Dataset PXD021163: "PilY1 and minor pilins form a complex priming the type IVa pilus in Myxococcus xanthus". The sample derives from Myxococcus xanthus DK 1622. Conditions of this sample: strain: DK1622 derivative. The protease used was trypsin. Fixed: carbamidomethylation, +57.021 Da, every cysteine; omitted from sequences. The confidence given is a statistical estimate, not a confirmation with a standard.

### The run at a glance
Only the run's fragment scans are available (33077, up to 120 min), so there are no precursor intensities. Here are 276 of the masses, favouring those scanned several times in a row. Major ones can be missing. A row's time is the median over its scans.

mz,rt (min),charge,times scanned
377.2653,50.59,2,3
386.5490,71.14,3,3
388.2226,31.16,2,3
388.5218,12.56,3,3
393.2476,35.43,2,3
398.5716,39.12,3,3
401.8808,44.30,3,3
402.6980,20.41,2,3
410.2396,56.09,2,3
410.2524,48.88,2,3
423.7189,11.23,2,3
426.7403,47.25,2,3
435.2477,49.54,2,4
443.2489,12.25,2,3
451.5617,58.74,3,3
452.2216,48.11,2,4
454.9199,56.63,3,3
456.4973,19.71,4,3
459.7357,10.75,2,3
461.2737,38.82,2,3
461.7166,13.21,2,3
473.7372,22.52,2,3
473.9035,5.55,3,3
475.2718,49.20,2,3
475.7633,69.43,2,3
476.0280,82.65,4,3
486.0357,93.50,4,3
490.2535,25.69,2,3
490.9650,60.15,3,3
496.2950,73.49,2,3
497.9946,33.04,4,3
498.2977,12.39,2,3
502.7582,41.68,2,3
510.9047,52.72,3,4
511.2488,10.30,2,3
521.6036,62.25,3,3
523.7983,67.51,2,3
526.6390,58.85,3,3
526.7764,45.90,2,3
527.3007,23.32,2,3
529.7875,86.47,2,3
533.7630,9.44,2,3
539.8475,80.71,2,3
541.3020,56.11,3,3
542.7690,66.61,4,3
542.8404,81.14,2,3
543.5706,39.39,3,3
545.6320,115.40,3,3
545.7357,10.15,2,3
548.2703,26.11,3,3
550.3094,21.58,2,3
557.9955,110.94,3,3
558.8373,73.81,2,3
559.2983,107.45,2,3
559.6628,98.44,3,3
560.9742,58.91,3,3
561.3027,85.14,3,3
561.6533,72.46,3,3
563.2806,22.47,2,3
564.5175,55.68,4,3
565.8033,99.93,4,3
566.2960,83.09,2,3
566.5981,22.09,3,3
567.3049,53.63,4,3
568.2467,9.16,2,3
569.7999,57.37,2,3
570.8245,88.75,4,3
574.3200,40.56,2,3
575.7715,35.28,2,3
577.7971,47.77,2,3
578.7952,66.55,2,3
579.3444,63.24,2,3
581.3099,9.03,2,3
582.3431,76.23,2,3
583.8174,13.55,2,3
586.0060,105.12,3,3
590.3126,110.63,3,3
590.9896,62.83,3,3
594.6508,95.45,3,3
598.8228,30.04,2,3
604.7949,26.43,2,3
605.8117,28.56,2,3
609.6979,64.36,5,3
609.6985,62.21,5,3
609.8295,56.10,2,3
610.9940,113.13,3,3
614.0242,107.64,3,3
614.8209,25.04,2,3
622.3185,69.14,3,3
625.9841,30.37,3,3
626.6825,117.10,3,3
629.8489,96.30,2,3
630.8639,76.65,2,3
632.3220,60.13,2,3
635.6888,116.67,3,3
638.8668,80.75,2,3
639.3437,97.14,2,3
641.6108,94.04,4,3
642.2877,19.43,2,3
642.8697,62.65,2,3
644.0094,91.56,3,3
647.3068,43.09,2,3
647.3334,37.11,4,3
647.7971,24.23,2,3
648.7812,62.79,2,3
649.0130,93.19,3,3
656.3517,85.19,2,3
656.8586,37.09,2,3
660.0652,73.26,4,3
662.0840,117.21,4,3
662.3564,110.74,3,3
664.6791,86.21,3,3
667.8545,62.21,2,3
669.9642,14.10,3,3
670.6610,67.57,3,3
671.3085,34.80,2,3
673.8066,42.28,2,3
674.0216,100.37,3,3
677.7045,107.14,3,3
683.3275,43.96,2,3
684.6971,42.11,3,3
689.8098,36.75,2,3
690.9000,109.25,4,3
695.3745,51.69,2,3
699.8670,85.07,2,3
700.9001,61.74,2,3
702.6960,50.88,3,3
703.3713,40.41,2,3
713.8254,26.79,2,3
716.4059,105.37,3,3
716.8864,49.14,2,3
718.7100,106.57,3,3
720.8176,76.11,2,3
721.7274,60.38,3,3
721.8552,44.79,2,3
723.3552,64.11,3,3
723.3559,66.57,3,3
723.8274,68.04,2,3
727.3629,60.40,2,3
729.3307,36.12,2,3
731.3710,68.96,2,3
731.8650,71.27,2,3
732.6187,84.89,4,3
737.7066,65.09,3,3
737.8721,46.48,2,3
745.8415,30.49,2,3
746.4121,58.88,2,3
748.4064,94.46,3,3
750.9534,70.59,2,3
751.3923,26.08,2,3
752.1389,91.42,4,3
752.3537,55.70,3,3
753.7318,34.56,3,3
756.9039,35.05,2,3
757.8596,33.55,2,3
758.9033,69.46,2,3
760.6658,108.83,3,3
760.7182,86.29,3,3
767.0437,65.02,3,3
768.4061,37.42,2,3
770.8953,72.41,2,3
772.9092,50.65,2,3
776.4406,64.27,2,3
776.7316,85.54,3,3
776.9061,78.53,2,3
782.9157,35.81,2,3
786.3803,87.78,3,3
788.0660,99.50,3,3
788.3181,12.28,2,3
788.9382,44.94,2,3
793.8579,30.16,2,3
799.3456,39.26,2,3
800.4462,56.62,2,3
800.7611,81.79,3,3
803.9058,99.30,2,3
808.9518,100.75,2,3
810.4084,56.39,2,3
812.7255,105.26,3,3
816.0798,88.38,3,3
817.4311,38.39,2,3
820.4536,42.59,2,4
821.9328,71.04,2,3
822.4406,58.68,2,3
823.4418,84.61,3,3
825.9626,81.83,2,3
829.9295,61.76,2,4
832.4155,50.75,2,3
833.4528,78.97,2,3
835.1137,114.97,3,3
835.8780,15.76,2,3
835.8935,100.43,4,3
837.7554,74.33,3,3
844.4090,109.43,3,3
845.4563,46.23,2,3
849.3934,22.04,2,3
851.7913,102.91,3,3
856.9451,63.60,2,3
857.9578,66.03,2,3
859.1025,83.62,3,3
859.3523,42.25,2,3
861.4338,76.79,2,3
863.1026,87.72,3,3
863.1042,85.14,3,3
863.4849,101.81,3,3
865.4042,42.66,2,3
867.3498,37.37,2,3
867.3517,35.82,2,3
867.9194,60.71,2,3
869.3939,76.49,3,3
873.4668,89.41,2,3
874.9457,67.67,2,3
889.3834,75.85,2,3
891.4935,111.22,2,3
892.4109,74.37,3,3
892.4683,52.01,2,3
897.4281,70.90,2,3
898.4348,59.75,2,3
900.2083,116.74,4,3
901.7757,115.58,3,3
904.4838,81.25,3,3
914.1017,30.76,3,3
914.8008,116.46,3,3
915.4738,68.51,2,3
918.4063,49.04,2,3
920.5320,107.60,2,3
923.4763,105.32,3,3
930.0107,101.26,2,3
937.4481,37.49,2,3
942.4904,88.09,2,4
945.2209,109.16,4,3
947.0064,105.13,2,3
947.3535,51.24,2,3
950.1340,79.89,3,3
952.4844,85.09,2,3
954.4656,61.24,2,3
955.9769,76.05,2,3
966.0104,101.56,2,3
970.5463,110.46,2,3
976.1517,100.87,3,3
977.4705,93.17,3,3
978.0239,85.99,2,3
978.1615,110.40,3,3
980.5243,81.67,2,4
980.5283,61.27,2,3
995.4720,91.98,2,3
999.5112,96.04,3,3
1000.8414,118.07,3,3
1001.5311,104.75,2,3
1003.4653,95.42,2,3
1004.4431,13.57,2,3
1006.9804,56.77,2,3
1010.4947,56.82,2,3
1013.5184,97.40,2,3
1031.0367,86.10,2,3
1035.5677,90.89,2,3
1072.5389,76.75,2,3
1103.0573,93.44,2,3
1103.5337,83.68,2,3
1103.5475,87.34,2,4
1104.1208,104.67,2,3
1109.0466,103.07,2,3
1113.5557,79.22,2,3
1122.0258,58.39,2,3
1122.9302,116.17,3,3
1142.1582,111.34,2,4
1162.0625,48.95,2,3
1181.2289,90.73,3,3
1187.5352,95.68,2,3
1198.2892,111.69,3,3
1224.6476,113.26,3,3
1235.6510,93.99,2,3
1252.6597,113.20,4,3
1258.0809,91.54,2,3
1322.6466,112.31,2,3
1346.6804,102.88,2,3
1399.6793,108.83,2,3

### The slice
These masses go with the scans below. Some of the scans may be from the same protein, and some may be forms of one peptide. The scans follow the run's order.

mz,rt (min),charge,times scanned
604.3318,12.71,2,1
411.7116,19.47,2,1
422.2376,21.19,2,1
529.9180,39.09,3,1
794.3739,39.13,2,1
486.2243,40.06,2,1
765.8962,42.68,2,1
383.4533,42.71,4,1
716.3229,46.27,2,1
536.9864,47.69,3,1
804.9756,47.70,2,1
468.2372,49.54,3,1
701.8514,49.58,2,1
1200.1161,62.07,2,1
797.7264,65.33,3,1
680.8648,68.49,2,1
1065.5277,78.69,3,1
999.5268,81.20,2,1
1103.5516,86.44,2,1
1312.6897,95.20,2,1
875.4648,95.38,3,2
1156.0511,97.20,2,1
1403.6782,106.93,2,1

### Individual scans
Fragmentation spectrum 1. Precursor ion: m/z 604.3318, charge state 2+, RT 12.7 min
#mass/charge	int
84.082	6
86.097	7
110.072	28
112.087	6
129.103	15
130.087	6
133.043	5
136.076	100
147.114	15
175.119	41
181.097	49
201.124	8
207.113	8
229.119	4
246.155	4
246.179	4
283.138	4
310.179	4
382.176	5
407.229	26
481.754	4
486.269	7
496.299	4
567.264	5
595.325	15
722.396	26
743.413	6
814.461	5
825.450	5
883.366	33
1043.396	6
Peak identities:
imm L/I	86.10
imm H	110.07
imm R-NH3	112.09
y1	175.12
a2	201.12
b2	229.12
y2	246.16
b8^2+	481.75
b4	486.27
y4	496.30
precursor-H2O^2+	595.33
y6	722.40
b7	825.45
Sequence: EVTRPEIHAR
Probability correct: 99%
Source protein: Kinase, pfkB family (MXAN_3720, Q1D617)

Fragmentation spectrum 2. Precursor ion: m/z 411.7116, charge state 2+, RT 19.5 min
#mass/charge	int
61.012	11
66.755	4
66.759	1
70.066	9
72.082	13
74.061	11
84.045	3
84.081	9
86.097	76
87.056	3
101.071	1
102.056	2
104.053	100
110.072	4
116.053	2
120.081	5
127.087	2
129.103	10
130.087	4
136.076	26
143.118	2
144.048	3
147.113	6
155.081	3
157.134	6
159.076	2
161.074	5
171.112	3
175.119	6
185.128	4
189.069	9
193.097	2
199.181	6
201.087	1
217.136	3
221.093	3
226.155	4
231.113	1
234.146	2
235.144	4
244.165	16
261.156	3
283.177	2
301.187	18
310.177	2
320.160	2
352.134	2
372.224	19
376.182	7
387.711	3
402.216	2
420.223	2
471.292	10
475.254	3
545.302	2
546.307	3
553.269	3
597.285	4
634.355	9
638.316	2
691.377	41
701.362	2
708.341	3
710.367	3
Peak identities:
imm P	70.07
imm V	72.08
imm K-NH3	84.08
imm M	104.05
internal-GP-CO	127.09
y1-H2O	129.10
y1-NH3	130.09
imm Y	136.08
internal-VA-CO	143.12
y1	147.11
internal-GP	155.08
a2	161.07
internal-VA	171.11
b2	189.07
internal-GY-CO	193.10
internal-GY	221.09
y2-H2O	226.16
y2	244.17
y3-H2O	283.18
y3	301.19
internal-GYV	320.16
b3	352.13
y4	372.22
y5	471.29
y6	634.36
y7	691.38
Sequence: MGYVAGPK
Probability correct: 99%
Source protein: Aminotransferase (MXAN_3386, Q1D6Z0)

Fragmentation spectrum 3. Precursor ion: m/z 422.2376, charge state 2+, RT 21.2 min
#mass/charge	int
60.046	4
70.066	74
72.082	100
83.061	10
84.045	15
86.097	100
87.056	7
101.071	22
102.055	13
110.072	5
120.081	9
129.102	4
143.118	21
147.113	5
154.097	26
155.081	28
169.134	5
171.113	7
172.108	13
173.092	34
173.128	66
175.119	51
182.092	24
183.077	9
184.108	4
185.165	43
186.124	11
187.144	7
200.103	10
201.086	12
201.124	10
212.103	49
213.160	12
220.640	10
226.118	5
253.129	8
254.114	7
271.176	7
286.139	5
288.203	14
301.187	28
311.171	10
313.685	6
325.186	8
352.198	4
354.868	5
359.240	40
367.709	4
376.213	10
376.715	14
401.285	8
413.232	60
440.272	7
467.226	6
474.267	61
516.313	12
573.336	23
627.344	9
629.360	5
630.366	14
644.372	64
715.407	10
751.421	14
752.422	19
Peak identities:
imm V	72.08
imm Q-NH3	84.05
imm L/I	86.10
a1	101.07
internal-AV-CO	143.12
internal-AV	171.11
a2	172.11
y1	175.12
b2-H2O	182.09
b2-NH3	183.08
b2	200.10
b3-H2O	253.13
b3-NH3	254.11
y2-NH3	271.18
internal-AVD	286.14
y2	288.20
y6-H2O^2+	313.69
b4-H2O	352.20
y3	359.24
precursor-H2O^2+	413.23
b5-H2O	467.23
y4	474.27
y5	573.34
y6-NH3	627.34
y6	644.37
y7	715.41
Sequence: QAAVDALR
Probability correct: 99%
Source protein: Aminotransferase (MXAN_3386, Q1D6Z0)

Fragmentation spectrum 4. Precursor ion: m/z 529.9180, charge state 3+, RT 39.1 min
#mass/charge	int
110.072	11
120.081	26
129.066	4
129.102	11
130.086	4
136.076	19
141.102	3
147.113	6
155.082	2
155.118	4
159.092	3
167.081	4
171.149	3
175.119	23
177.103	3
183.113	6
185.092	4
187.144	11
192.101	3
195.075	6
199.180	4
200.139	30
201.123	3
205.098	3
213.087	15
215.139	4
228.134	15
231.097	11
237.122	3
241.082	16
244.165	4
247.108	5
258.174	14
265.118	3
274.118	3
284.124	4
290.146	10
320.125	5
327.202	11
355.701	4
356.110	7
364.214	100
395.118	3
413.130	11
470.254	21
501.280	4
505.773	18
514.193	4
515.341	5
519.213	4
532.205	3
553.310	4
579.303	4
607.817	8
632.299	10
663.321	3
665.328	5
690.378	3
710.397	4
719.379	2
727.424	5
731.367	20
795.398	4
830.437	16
Peak identities:
imm F	120.08
y1	175.12
internal-GF-CO	177.10
internal-PD-CO	185.09
internal-GF	205.10
internal-PD	213.09
a2	231.10
b2-H2O	241.08
y4^2+	258.17
internal-APD	284.12
internal-DGF	320.13
y6-NH3^2+	355.70
b3-H2O	356.11
y6^2+	364.21
b4-H2O	413.13
y8^2+	470.25
y9^2+	505.77
y4	515.34
internal-PDAIR	553.31
y10^2+	579.30
y11^2+	607.82
y12^2+	665.33
y6-NH3	710.40
y6	727.42
Sequence: EEDGFAPDPDAIRR
Probability correct: 99%
Source protein: Aminotransferase (MXAN_3386, Q1D6Z0)
Probable co-eluting peptide: NLVVLNDDR/2 at m/z 529.29, with b2 228.13, y2 290.15, b3 327.20, y4 519.21, y5 632.30, y6 731.37, y7 830.44

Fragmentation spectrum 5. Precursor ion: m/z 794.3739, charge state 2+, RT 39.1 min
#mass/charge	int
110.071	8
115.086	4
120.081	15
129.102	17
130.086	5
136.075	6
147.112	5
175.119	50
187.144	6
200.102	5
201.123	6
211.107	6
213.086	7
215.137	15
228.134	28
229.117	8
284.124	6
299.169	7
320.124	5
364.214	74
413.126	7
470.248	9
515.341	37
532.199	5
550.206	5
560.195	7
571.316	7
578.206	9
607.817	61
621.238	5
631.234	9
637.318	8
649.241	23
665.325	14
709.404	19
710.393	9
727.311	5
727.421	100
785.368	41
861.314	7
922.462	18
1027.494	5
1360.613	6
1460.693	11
Same neutral mass as scan 4, in a different charge state and at about the same time. The peaks in common include scan 4's y1, y4, y6, y8^2+, y11^2+ and y12^2+.
Peak identities:
imm F	120.08
y1	175.12
internal-PD	213.09
internal-APD	284.12
internal-DGF	320.12
b4-H2O	413.13
y8^2+	470.25
y4	515.34
b5-H2O	560.20
b5	578.21
y11^2+	607.82
b6-H2O	631.23
b6	649.24
y12^2+	665.33
y6-H2O	709.40
y6-NH3	710.39
y6	727.42
precursor-H2O^2+	785.37
b8	861.31
y8-NH3	922.46
Sequence: EEDGFAPDPDAIRR
Probability correct: 99%
Source protein: Aminotransferase (MXAN_3386, Q1D6Z0)

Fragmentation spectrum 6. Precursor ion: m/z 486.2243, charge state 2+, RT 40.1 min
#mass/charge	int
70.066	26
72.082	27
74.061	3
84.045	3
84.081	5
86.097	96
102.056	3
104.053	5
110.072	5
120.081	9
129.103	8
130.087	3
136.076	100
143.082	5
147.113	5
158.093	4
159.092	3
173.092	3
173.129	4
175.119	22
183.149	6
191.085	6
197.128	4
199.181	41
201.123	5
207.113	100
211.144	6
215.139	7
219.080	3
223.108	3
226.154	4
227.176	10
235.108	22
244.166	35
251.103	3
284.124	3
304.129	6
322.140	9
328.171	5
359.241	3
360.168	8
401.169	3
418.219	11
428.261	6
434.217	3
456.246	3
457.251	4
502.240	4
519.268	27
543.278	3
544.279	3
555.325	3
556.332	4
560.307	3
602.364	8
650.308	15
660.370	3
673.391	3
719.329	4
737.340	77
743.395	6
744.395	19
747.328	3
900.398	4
Peak identities:
imm T	74.06
imm M	104.05
imm Y	136.08
y1-NH3	158.09
imm W	159.09
y1	175.12
internal-SM-CO	191.09
a2	207.11
internal-SM	219.08
internal-YS-CO	223.11
b2	235.11
internal-YS	251.10
b3-H2O	304.13
b3	322.14
y6-H2O^2+	360.17
y3	418.22
y4-NH3	502.24
y4	519.27
y5	650.31
y6-H2O	719.33
y6	737.34
y7	900.40
Sequence: AYSMTGWR
Probability correct: 99%
Source protein: Aminotransferase (MXAN_3386, Q1D6Z0)

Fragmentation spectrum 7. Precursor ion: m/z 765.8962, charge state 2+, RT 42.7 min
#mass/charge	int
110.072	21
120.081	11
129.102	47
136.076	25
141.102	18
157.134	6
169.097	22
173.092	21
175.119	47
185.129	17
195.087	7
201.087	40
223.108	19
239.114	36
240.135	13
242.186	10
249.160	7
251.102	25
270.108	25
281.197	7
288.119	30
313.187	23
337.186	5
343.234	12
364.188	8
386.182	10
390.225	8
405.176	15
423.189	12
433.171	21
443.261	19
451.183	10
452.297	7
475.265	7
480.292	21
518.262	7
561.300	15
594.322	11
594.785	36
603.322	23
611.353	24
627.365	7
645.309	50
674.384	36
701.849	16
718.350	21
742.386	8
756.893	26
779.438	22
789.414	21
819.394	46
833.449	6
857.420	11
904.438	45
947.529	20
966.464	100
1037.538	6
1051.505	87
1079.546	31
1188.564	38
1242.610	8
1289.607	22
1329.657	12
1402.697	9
Peak identities:
imm H	110.07
imm F	120.08
y1	175.12
b2	242.19
b3	343.23
internal-THF	386.18
a4	452.30
b4	480.29
y5	561.30
y10^2+	594.79
b5	627.37
y11^2+	645.31
y6	674.38
y12^2+	701.85
b6	742.39
precursor-H2O^2+	756.89
y7	789.41
b7	857.42
y8	904.44
y9	1051.51
y10	1188.56
y11	1289.61
y12	1402.70
Sequence: KLTHFDDLGSLER
Probability correct: 99%
Source protein: Kinase, pfkB family (MXAN_3720, Q1D617)
Probable co-eluting peptide: AESYIFTDQTQAR/2 at m/z 765.36, with b2 201.09, b3 288.12, b4 451.18, y4 475.27, y5 603.32, y6 718.35, y7 819.39, y8 966.46, y9 1079.55, y10 1242.61

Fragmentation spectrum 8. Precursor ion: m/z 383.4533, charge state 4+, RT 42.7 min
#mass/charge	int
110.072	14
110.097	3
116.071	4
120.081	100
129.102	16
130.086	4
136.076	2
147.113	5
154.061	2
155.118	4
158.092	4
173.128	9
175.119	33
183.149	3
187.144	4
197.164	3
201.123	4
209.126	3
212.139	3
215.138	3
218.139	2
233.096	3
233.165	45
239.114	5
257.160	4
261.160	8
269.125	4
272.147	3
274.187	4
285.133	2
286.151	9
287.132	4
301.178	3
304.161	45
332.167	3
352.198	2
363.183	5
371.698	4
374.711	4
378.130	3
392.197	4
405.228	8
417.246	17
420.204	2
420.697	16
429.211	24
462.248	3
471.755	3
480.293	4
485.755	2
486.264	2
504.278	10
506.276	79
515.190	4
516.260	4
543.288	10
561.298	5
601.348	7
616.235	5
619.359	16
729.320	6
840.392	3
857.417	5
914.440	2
The same neutral mass as scan 7, at another charge and at about the same time. Shared peaks include that scan's b4, b7, y1 and y5.
Peak identities:
imm H	110.07
imm F	120.08
y1-NH3	158.09
internal-SL-CO	173.13
y1	175.12
internal-LT-CO	187.14
internal-SL	201.12
y3^2+	209.13
internal-LT	215.14
internal-TH	239.11
y5-H2O^2+	272.15
internal-HF	285.13
y2-H2O	286.15
y2-NH3	287.13
y2	304.16
internal-LTH	352.20
b6-NH3^2+	363.18
b6^2+	371.70
internal-FDD	378.13
y3	417.25
b7-H2O^2+	420.20
b7-NH3^2+	420.70
b7^2+	429.21
b4	480.29
b8^2+	485.76
y4-H2O	486.26
y4	504.28
internal-HFDD	515.19
y5-H2O	543.29
y5	561.30
b7-NH3	840.39
b7	857.42
Sequence: KLTHFDDLGSLER
Probability correct: 99%
Source protein: Kinase, pfkB family (MXAN_3720, Q1D617)

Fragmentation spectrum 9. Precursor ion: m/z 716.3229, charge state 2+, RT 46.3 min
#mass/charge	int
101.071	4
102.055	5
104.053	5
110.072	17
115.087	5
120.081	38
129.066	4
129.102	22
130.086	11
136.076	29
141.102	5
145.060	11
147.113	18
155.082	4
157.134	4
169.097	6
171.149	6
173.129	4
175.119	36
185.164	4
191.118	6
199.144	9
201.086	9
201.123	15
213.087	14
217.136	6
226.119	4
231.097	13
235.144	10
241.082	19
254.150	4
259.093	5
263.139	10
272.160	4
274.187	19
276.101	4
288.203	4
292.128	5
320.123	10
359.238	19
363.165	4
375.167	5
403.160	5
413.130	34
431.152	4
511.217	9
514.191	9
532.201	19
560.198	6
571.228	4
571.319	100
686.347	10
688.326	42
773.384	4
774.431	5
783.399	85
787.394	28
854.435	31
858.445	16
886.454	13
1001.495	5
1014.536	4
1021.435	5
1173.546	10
Compared with scan 4, this peptide measures about 156.10 Da lighter. The peaks in common include scan 4's y1. Moved by the same mass: scan 4's y4 to 359.24 (y3 here), y6 to 571.32 (y5 here).
Peak identities:
a1	102.06
imm F	120.08
internal-AP-CO	141.10
internal-AP	169.10
y1	175.12
internal-PD	213.09
a2	231.10
b2-H2O	241.08
b2	259.09
y2	288.20
internal-DGF	320.12
y3	359.24
b4-H2O	413.13
b5-H2O	560.20
y5	571.32
y6	686.35
y7	783.40
y8	854.44
y9	1001.50
y11	1173.55
Sequence: EEDGFAPDPDAIR
Probability correct: 99%
Source protein: Aminotransferase (MXAN_3386, Q1D6Z0)

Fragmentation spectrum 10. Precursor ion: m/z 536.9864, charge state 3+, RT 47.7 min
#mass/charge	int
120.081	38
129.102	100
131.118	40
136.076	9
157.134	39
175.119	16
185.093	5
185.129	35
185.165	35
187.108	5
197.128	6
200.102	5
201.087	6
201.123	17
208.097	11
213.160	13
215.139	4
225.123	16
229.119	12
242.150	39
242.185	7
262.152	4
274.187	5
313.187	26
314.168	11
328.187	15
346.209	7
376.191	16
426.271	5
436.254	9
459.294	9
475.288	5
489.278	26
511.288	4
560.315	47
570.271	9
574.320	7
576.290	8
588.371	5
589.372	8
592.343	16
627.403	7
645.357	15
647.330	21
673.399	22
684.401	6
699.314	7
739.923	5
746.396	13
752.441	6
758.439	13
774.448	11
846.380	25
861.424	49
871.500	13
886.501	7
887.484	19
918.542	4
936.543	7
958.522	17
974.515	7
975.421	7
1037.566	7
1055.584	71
Peak identities:
y1	175.12
b2-NH3	225.12
b2	242.15
y2	262.15
b3	313.19
y3	376.19
b4	426.27
y8^2+	436.25
y4	489.28
y5	560.32
y11^2+	592.34
y6	673.40
y13^2+	684.40
y14-NH3^2+	739.92
y7	774.45
y8	871.50
b9-H2O	918.54
b9	936.54
y9	958.52
y10-H2O	1037.57
y10	1055.58
Sequence: LQAIKPSPTLALNSR
Probability correct: 99%
Source protein: Aminotransferase (MXAN_3386, Q1D6Z0)
Probable co-eluting peptide: VEFETYMR/2 at m/z 537.75, with b2 229.12, y4 570.27, y5 699.31, y6 846.38, y7 975.42

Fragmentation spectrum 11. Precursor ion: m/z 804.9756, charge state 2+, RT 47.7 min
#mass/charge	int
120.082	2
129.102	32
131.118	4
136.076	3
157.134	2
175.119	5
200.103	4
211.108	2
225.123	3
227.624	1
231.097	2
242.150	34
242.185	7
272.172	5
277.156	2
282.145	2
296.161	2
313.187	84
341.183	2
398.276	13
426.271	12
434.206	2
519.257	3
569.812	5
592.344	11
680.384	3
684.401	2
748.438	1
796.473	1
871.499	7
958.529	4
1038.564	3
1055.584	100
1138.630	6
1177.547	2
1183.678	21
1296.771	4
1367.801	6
Same neutral mass as scan 10, in a different charge state and at about the same time. Shared peaks include that scan's b3, b4, y1, y8, y9, y10, y11^2+ and y13^2+.
Peak identities:
y1	175.12
internal-QA	200.10
b2-NH3	225.12
b2	242.15
internal-IK	242.19
internal-PSP	282.15
b3-NH3	296.16
b3	313.19
a4	398.28
b4	426.27
y11^2+	592.34
y13^2+	684.40
y14^2+	748.44
y8	871.50
y9	958.53
y10-NH3	1038.56
y10	1055.58
y11	1183.68
y12	1296.77
y13	1367.80
Sequence: LQAIKPSPTLALNSR
Probability correct: 99%
Source protein: Aminotransferase (MXAN_3386, Q1D6Z0)

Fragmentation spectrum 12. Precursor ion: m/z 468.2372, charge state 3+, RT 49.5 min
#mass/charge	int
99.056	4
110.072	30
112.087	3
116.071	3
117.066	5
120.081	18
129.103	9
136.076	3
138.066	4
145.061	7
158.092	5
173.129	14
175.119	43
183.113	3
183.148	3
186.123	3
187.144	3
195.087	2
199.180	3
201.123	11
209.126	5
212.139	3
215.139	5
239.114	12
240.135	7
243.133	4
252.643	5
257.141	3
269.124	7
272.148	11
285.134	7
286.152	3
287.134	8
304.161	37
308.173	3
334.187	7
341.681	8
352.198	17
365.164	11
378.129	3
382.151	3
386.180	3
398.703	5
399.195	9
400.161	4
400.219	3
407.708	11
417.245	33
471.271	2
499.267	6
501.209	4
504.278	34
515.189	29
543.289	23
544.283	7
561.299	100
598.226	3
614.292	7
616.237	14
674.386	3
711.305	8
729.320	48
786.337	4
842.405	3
Relative to scan 7, the neutral mass is about 128.09 Da lighter. Recurring here: scan 7's y1, y5 and y6. Moved by the same mass: that scan's b3 to 215.14 (b2 here), b4 to 352.20 (b3 here), b5 to 499.27 (b4 here), b6 to 614.29 (b5 here), b7 to 729.32 (b6 here).
Peak identities:
imm H	110.07
imm R-NH3	112.09
internal-GS-CO	117.07
imm F	120.08
internal-GS	145.06
y1-NH3	158.09
internal-SL-CO	173.13
y1	175.12
internal-SL-H2O	183.11
a2	187.14
internal-SL	201.12
y3^2+	209.13
b2	215.14
internal-TH	239.11
internal-LE	243.13
y4^2+	252.64
internal-HF-CO	257.14
y5-H2O^2+	272.15
internal-HF	285.13
y2-H2O	286.15
y2-NH3	287.13
y2	304.16
b3-H2O	334.19
b3	352.20
b6^2+	365.16
internal-FDD	378.13
internal-THF	386.18
internal-HFD	400.16
y3-NH3	400.22
y3	417.25
a4	471.27
b4	499.27
internal-THFD	501.21
y4	504.28
internal-HFDD	515.19
y5-H2O	543.29
y5	561.30
b5	614.29
y6	674.39
b6-H2O	711.31
b6	729.32
b7	842.41
Sequence: LTHFDDLGSLER
Probability correct: 99%
Source protein: Kinase, pfkB family (MXAN_3720, Q1D617)

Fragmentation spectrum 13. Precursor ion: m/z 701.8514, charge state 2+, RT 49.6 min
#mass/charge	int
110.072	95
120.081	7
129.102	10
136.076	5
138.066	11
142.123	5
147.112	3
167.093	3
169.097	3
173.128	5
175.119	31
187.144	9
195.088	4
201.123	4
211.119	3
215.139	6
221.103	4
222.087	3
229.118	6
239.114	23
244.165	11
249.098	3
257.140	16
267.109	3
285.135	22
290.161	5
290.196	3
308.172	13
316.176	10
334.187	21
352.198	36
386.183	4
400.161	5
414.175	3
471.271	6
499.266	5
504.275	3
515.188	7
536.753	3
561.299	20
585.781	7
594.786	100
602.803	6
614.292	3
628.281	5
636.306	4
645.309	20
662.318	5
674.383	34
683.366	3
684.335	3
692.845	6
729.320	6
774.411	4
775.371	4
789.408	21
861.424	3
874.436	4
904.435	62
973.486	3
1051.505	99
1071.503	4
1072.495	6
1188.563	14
The same neutral mass as scan 12, at another charge and at about the same time. Recurring here: that scan's b3, b4, b5, b6, y1, y4, y5 and y6.
Peak identities:
imm H	110.07
imm F	120.08
internal-SL-CO	173.13
y1	175.12
a2	187.14
internal-SL	201.12
internal-TH-CO	211.12
b2	215.14
internal-TH-H2O	221.10
internal-DL	229.12
internal-TH	239.11
internal-HF-CO	257.14
internal-HF	285.14
b3-H2O	334.19
b3	352.20
internal-THF	386.18
internal-HFD	400.16
a4	471.27
b4	499.27
y4	504.28
internal-HFDD	515.19
y5	561.30
y10-H2O^2+	585.78
y10^2+	594.79
b5	614.29
y11-H2O^2+	636.31
y11^2+	645.31
y6	674.38
precursor-H2O^2+	692.85
b6	729.32
y7	789.41
y8	904.44
y9	1051.51
y10	1188.56
Sequence: LTHFDDLGSLER
Probability correct: 99%
Source protein: Kinase, pfkB family (MXAN_3720, Q1D617)

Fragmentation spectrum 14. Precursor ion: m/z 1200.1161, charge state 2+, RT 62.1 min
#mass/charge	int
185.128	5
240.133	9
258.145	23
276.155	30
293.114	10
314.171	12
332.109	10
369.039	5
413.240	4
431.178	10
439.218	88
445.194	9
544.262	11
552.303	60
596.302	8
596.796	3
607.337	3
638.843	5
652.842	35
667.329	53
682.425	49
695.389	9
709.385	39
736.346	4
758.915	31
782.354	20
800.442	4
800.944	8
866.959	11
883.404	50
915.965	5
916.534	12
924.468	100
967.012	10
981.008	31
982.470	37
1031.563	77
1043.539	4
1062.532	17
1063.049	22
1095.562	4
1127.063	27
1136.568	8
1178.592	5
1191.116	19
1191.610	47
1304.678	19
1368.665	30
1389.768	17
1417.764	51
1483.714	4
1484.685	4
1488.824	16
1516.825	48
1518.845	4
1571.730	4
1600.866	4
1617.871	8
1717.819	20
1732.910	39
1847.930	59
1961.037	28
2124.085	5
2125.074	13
Peak identities:
b2	185.13
y2-H2O	258.15
y2	276.16
internal-YE	293.11
b3	314.17
internal-TDD	332.11
b4	413.24
internal-VTDD	431.18
y3	439.22
internal-TDDI	445.19
y4	552.30
b10^2+	596.30
b11^2+	652.84
y5	667.33
b6	682.43
b12^2+	709.39
internal-PHDCLI	736.35
b13^2+	758.92
y6	782.35
b14-H2O^2+	800.44
b14-H2O^2+ 13C	800.94
b15^2+	866.96
y7	883.40
b16-NH3^2+	915.97
b8	916.53
b16^2+	924.47
b17^2+	981.01
y8	982.47
b9	1031.56
y17^2+	1043.54
b18^2+	1062.53
y9	1095.56
b19^2+	1127.06
precursor-H2O^2+	1191.12
b10	1191.61
b11	1304.68
y11	1368.67
a12	1389.77
b12	1417.76
y12	1483.71
b13	1516.83
b14-NH3	1600.87
b14	1617.87
y14	1717.82
b15	1732.91
b16	1847.93
b17	1961.04
b18	2124.09
Sequence: IAEVLRPHDCLIVTDDIYEK
Probability correct: 99%
Source protein: Aminotransferase (MXAN_3386, Q1D6Z0)

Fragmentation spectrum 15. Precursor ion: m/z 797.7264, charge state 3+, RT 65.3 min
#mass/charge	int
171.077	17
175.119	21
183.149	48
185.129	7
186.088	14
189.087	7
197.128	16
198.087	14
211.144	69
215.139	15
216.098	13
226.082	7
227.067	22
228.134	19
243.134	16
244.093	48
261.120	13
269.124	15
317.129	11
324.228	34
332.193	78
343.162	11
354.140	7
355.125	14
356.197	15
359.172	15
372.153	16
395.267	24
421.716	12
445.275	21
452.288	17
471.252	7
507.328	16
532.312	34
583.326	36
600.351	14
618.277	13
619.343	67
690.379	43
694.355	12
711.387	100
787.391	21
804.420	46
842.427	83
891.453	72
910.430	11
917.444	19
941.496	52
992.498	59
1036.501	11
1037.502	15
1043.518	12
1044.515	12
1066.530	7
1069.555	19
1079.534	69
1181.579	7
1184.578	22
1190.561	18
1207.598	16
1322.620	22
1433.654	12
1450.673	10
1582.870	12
Peak identities:
internal-ST-H2O	171.08
a2	183.15
internal-LA	185.13
internal-NA	186.09
internal-ST	189.09
internal-QS-H2O	198.09
b2	211.14
internal-QS	216.10
internal-VQ	228.13
internal-QD	244.09
internal-GMQ	317.13
b3	324.23
y3	332.19
internal-VQD	343.16
internal-QMV	359.17
internal-QDQ	372.15
b4	395.27
y4	445.28
b5	452.29
y5	532.31
b6	583.33
y6	619.34
y7	690.38
b7-NH3	694.36
b7	711.39
y8-NH3	787.39
y8	804.42
b8	842.43
y9	891.45
b9	941.50
y10	992.50
b10	1069.56
y11	1079.53
b11	1184.58
y12-NH3	1190.56
y12	1207.60
y13	1322.62
y14-NH3	1433.65
y14	1450.67
Sequence: PLLAGMQMVQDQSTSNASSIGQK
Probability correct: 95%
Source protein: Aminotransferase (MXAN_3386, Q1D6Z0)

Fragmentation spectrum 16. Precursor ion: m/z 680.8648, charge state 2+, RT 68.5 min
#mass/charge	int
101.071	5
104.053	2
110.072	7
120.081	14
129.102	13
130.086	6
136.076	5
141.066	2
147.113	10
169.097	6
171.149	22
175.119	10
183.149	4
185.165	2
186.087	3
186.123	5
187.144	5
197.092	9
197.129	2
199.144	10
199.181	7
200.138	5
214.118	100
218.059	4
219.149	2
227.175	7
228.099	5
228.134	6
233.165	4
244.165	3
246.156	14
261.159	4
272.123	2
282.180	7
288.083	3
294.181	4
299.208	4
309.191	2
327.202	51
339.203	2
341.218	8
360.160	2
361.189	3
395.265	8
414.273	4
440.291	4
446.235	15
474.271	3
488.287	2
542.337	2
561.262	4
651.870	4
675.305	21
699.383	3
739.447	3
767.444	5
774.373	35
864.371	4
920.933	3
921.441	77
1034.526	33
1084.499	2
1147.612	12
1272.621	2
Peak identities:
imm F	120.08
y1	175.12
a2	186.12
b2-NH3	197.09
internal-LL-CO	199.18
internal-NL-CO	200.14
b2	214.12
internal-LL	227.18
internal-NL	228.13
internal-LF-CO	233.17
y2	246.16
internal-LF	261.16
internal-AEA	272.12
a3	299.21
b3-H2O	309.19
b3	327.20
internal-NLL	341.22
internal-FVN	361.19
b4	440.29
y4	446.24
internal-LFVN	474.27
internal-NLLF	488.29
y5	561.26
y6	675.31
y7	774.37
y8	921.44
y9	1034.53
y10	1147.61
Sequence: VNLLFVNDAEAR
Probability correct: 99%
Source protein: Kinase, pfkB family (MXAN_3720, Q1D617)

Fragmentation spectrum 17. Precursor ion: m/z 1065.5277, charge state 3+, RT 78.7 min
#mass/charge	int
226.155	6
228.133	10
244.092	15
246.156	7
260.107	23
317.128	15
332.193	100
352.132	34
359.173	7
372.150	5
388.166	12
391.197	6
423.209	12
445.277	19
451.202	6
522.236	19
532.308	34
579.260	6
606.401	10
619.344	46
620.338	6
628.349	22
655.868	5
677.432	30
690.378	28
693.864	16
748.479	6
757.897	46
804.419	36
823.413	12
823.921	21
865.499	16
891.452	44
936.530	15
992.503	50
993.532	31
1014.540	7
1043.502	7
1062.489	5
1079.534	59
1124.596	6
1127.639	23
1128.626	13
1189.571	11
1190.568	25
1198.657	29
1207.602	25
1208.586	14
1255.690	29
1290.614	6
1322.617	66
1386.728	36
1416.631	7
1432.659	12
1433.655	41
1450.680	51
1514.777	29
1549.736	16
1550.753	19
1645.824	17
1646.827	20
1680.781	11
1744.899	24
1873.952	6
Relative to scan 15, this peptide measures about 803.40 Da heavier. The peaks in common include that scan's y6, y7, y9, y10, y11, y12, y13 and y14. Moved by the same mass: that scan's b2 to 1014.54 (b10 here), b3 to 1127.64 (b11 here), b4 to 1198.66 (b12 here), b5 to 1255.69 (b13 here), b6 to 1386.73 (b14 here).
Peak identities:
internal-PK	226.16
internal-VQ	228.13
internal-QD	244.09
internal-MQ	260.11
internal-GMQ	317.13
y3	332.19
b3	352.13
internal-QMV	359.17
internal-QDQ	372.15
internal-AGMQ	388.17
internal-GYVA	391.20
a4	423.21
y4	445.28
b4	451.20
b5	522.24
y5	532.31
b6	579.26
y6	619.34
b13^2+	628.35
y7	690.38
b14^2+	693.86
b15^2+	757.90
b8	804.42
b16^2+	823.41
b16^2+ 13C	823.92
y9	891.45
y10	992.50
b10	1014.54
y11	1079.53
b11	1127.64
y12-H2O	1189.57
y12-NH3	1190.57
b12	1198.66
y12	1207.60
b13	1255.69
y13	1322.62
b14	1386.73
y14-H2O	1432.66
y14-NH3	1433.66
y14	1450.68
b15	1514.78
y15	1549.74
b16	1645.82
b16 13C	1646.83
y16	1680.78
b17	1744.90
Sequence: MGYVAGPKPLLAGMQMVQDQSTSNASSIGQK
Probability correct: 99%
Source protein: Aminotransferase (MXAN_3386, Q1D6Z0)

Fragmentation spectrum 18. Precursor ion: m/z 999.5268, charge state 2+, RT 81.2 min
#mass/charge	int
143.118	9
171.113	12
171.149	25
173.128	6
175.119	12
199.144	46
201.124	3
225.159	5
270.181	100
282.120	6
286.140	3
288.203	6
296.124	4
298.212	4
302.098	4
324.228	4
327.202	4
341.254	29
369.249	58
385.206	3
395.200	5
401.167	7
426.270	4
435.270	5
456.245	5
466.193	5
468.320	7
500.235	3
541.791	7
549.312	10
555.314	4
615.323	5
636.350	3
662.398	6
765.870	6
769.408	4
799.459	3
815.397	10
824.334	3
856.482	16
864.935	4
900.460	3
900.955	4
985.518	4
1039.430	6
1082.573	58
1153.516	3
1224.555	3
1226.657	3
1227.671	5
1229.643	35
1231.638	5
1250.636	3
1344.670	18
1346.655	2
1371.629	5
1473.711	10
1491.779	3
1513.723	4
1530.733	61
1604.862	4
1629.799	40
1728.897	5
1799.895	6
Peak identities:
internal-VA-CO	143.12
internal-VA	171.11
a2	171.15
y1	175.12
b2	199.14
b3	270.18
internal-VGE	286.14
y2	288.20
internal-GED	302.10
internal-AVVG	327.20
a4	341.25
b4	369.25
internal-VVGE	385.21
internal-VGED	401.17
y3	435.27
b5	468.32
y9^2+	541.79
y4	549.31
y10^2+	615.32
y5	662.40
y13^2+	765.87
b8	769.41
y6	799.46
y14^2+	815.40
y7	856.48
y15^2+	864.94
y16^2+	900.46
y16^2+ 13C	900.96
y8	985.52
y9	1082.57
y10	1229.64
y11	1344.67
y12	1473.71
y13	1530.73
y14	1629.80
y16	1799.90
Sequence: VVAVVGEDFPEGHLNFLR
Probability correct: 99%
Source protein: Kinase, pfkB family (MXAN_3720, Q1D617)

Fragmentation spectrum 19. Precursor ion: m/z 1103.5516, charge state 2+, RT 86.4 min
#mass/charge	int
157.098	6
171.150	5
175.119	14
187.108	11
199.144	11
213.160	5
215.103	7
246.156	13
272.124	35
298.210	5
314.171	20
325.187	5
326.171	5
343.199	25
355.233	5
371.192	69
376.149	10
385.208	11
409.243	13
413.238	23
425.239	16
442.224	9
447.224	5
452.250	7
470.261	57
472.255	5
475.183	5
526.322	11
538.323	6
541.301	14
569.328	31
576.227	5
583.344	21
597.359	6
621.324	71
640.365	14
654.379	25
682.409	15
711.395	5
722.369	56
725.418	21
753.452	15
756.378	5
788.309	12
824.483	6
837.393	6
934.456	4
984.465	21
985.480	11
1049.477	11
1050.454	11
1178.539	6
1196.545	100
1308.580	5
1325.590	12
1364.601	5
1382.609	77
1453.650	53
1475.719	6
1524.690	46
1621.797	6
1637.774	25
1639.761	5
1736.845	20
Peak identities:
b2	157.10
internal-VV-CO	171.15
internal-VD-CO	187.11
internal-VV	199.14
internal-VL	213.16
internal-VD	215.10
b3	272.12
internal-VVV	298.21
internal-VDV	314.17
a4	343.20
internal-VLAA	355.23
b4	371.19
internal-PDY	376.15
y3	409.24
internal-VDVV	413.24
b5-H2O	452.25
b5	470.26
internal-PDFD	475.18
b6	569.33
internal-PDFDT	576.23
y5	621.32
b7	682.41
y6	722.37
b8	753.45
b9	824.48
y7	837.39
y8	984.47
y10-H2O	1178.54
y10	1196.55
y11-NH3	1308.58
y11	1325.59
y12-H2O	1364.60
y12	1382.61
y13	1453.65
y14	1524.69
y15	1637.77
y16	1736.85
Sequence: GVDVVVLAAGEPDFDTPDYVK
Probability correct: 99%
Source protein: Aminotransferase (MXAN_3386, Q1D6Z0)

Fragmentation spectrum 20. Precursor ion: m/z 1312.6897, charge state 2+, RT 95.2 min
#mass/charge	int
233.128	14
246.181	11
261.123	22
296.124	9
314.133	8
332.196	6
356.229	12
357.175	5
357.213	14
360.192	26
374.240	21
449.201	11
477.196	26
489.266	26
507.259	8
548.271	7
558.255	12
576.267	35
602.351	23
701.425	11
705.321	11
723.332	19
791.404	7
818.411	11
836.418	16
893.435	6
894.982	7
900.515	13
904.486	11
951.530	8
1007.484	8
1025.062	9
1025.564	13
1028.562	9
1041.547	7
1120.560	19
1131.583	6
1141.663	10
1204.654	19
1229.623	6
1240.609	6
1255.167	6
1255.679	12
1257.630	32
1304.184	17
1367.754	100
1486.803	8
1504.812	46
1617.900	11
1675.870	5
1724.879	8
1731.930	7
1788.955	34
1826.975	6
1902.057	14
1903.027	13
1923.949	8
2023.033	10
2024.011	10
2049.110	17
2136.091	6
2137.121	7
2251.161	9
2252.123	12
Peak identities:
internal-PY-CO	233.13
y2	246.18
internal-PY	261.12
b3-H2O	296.12
b3	314.13
y3-H2O	356.23
internal-LDQ	357.18
y3-NH3	357.21
internal-PYV	360.19
y3	374.24
a4	449.20
b4	477.20
y4	489.27
internal-PYVF	507.26
a5	548.27
b5-H2O	558.26
b5	576.27
y5	602.35
y6	701.43
b6-H2O	705.32
b6	723.33
b7-H2O	818.41
b7	836.42
b8	893.44
y16^2+	894.98
y8	900.52
y17^2+	951.53
b9	1007.48
y18^2+	1025.06
y18^2+ 13C	1025.56
y9	1028.56
b10	1120.56
y10	1141.66
y21^2+	1204.65
a11	1229.62
b11-NH3	1240.61
y22^2+	1255.17
y22^2+ 13C	1255.68
b11	1257.63
precursor-NH3^2+	1304.18
y12	1367.75
y13-H2O	1486.80
y13	1504.81
y14	1617.90
b15	1724.88
y15	1731.93
y16	1788.96
y17	1902.06
b17	1923.95
b18	2023.03
y18	2049.11
b19	2136.09
b20	2251.16
Sequence: DTPYVFLGNIHPELQAQVLDQVK
Probability correct: 99%
Source protein: Kinase, pfkB family (MXAN_3720, Q1D617)

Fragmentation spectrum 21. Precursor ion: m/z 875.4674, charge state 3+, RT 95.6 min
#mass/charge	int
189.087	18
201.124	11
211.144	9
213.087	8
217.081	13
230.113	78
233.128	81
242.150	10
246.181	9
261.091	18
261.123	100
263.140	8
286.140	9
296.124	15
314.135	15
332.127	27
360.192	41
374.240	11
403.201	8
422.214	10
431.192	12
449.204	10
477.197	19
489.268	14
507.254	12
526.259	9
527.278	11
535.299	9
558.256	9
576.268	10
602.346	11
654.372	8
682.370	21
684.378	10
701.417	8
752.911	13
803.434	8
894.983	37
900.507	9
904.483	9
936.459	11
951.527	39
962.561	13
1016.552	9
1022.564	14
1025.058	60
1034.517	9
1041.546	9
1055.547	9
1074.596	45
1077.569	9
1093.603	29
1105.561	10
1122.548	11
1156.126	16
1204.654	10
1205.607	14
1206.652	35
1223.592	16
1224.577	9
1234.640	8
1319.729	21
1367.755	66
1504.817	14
The same neutral mass as scan 20, in a different charge state and at about the same time. Shared peaks include scan 20's y6, y8, y12, y13, y16^2+, y17^2+, y18^2+ and y21^2+.
Peak identities:
a2	189.09
b2	217.08
y2	246.18
a3	286.14
b3-H2O	296.12
b3	314.14
internal-PYV	360.19
y3	374.24
internal-GNIH	422.21
a4	449.20
b4	477.20
y4	489.27
b5-H2O	558.26
b5	576.27
y5	602.35
y12^2+	684.38
y6	701.42
y13^2+	752.91
y21^3+	803.43
y16^2+	894.98
y8	900.51
y17^2+	951.53
y18-NH3^2+	1016.55
y18^2+	1025.06
y19^2+	1074.60
y20^2+	1156.13
y21^2+	1204.65
y12	1367.76
y13	1504.82
Sequence: DTPYVFLGNIHPELQAQVLDQVK
Probability correct: 90%
Source protein: Kinase, pfkB family (MXAN_3720, Q1D617)

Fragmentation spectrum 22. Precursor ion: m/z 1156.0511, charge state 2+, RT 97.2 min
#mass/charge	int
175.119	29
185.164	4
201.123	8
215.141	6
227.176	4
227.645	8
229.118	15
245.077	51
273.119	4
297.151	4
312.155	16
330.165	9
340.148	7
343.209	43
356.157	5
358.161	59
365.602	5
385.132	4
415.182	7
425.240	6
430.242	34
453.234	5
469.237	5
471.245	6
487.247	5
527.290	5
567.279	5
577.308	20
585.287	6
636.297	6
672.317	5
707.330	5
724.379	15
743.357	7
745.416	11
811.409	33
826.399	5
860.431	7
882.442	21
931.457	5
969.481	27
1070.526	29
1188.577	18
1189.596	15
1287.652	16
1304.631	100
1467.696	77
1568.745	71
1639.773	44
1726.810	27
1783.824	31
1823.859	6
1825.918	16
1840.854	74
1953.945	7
Peak identities:
y1	175.12
internal-DI-CO	201.12
internal-IL	227.18
internal-DI	229.12
b2	245.08
internal-GGSA	273.12
a3	330.17
b3-H2O	340.15
y3	343.21
b3	358.16
y4	430.24
b4-H2O	453.23
b4	471.25
b6-H2O	567.28
y5	577.31
b6	585.29
b7	672.32
y6	724.38
b8	743.36
y7	811.41
b9-H2O	826.40
y8	882.44
y9	969.48
y10	1070.53
y12	1304.63
y13	1467.70
y14	1568.75
y15	1639.77
y16	1726.81
y17	1783.82
y18	1840.85
y19	1953.95
Sequence: EDILGGSATYFSTSASFFSPAR
Probability correct: 99%
Source protein: Kinase, pfkB family (MXAN_3720, Q1D617)

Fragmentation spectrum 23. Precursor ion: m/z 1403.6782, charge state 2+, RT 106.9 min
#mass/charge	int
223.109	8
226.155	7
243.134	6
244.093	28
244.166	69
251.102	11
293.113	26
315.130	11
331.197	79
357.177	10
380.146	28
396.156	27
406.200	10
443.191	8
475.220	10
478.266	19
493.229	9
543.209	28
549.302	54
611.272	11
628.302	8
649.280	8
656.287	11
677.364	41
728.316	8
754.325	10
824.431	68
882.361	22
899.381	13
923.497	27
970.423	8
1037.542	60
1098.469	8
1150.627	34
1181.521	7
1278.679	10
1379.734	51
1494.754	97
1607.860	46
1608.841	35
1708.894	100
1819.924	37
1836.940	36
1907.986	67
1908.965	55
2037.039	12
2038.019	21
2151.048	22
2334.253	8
Peak identities:
a2	223.11
y2-H2O	226.16
internal-EL	243.13
internal-NE	244.09
y2	244.17
b2	251.10
internal-YE	293.11
internal-NEA	315.13
y3	331.20
internal-ELN	357.18
internal-SYE	380.15
b3-H2O	396.16
internal-YEL	406.20
internal-NEAQ	443.19
y4	478.27
internal-SYEL	493.23
b4	543.21
y5	549.30
a5	628.30
b5	656.29
y6	677.36
y7	824.43
b7-NH3	882.36
b7	899.38
y8	923.50
b8	970.42
y9	1037.54
b9	1098.47
y10	1150.63
b10-H2O	1181.52
y11	1278.68
y12	1379.73
y13	1494.75
y14	1607.86
y15	1708.89
y16-NH3	1819.92
y16	1836.94
y17	1907.99
y18	2037.04
y19	2151.05
Sequence: YSYELNEAQTLDTQLNVFQAFSPK
Probability correct: 99%
Source protein: Kinase, pfkB family (MXAN_3720, Q1D617)

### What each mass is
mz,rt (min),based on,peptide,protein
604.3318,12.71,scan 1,EVTRPEIHAR,"Kinase, pfkB family (Q1D617)"
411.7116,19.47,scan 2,MGYVAGPK,Aminotransferase (Q1D6Z0)
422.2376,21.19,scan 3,QAAVDALR,Aminotransferase (Q1D6Z0)
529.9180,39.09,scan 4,EEDGFAPDPDAIRR,Aminotransferase (Q1D6Z0)
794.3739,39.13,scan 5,EEDGFAPDPDAIRR,Aminotransferase (Q1D6Z0)
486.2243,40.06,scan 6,AYSMTGWR,Aminotransferase (Q1D6Z0)
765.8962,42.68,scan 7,KLTHFDDLGSLER,"Kinase, pfkB family (Q1D617)"
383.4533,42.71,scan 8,KLTHFDDLGSLER,"Kinase, pfkB family (Q1D617)"
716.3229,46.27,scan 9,EEDGFAPDPDAIR,Aminotransferase (Q1D6Z0)
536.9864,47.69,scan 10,LQAIKPSPTLALNSR,Aminotransferase (Q1D6Z0)
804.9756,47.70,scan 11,LQAIKPSPTLALNSR,Aminotransferase (Q1D6Z0)
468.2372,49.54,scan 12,LTHFDDLGSLER,"Kinase, pfkB family (Q1D617)"
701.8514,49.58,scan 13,LTHFDDLGSLER,"Kinase, pfkB family (Q1D617)"
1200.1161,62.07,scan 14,IAEVLRPHDCLIVTDDIYEK,Aminotransferase (Q1D6Z0)
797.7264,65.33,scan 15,PLLAGMQMVQDQSTSNASSIGQK,Aminotransferase (Q1D6Z0)
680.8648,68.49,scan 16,VNLLFVNDAEAR,"Kinase, pfkB family (Q1D617)"
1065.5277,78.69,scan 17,MGYVAGPKPLLAGMQMVQDQSTSNASSIGQK,Aminotransferase (Q1D6Z0)
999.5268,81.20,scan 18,VVAVVGEDFPEGHLNFLR,"Kinase, pfkB family (Q1D617)"
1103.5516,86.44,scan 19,GVDVVVLAAGEPDFDTPDYVK,Aminotransferase (Q1D6Z0)
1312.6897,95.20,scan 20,DTPYVFLGNIHPELQAQVLDQVK,"Kinase, pfkB family (Q1D617)"
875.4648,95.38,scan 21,DTPYVFLGNIHPELQAQVLDQVK,"Kinase, pfkB family (Q1D617)"
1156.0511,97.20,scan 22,EDILGGSATYFSTSASFFSPAR,"Kinase, pfkB family (Q1D617)"
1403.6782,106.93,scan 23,YSYELNEAQTLDTQLNVFQAFSPK,"Kinase, pfkB family (Q1D617)"

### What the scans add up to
- Scans 1, 7, 8, 12, 13, 16, 18, 20, 21, 22 and 23: 8 peptides of Kinase, pfkB family (MXAN_3720, Q1D617). These scans cover residues 22-61, 84-107, 114-136, 164-175, 281-290 and 296-308 of its 308 residues.
- Scans 2, 3, 4, 5, 6, 9, 10, 11, 14, 15, 17 and 19: 10 peptides of Aminotransferase (MXAN_3386, Q1D6Z0). These scans cover residues 7-21, 29-57, 145-158, 188-207 and 237-275 of its 396 residues.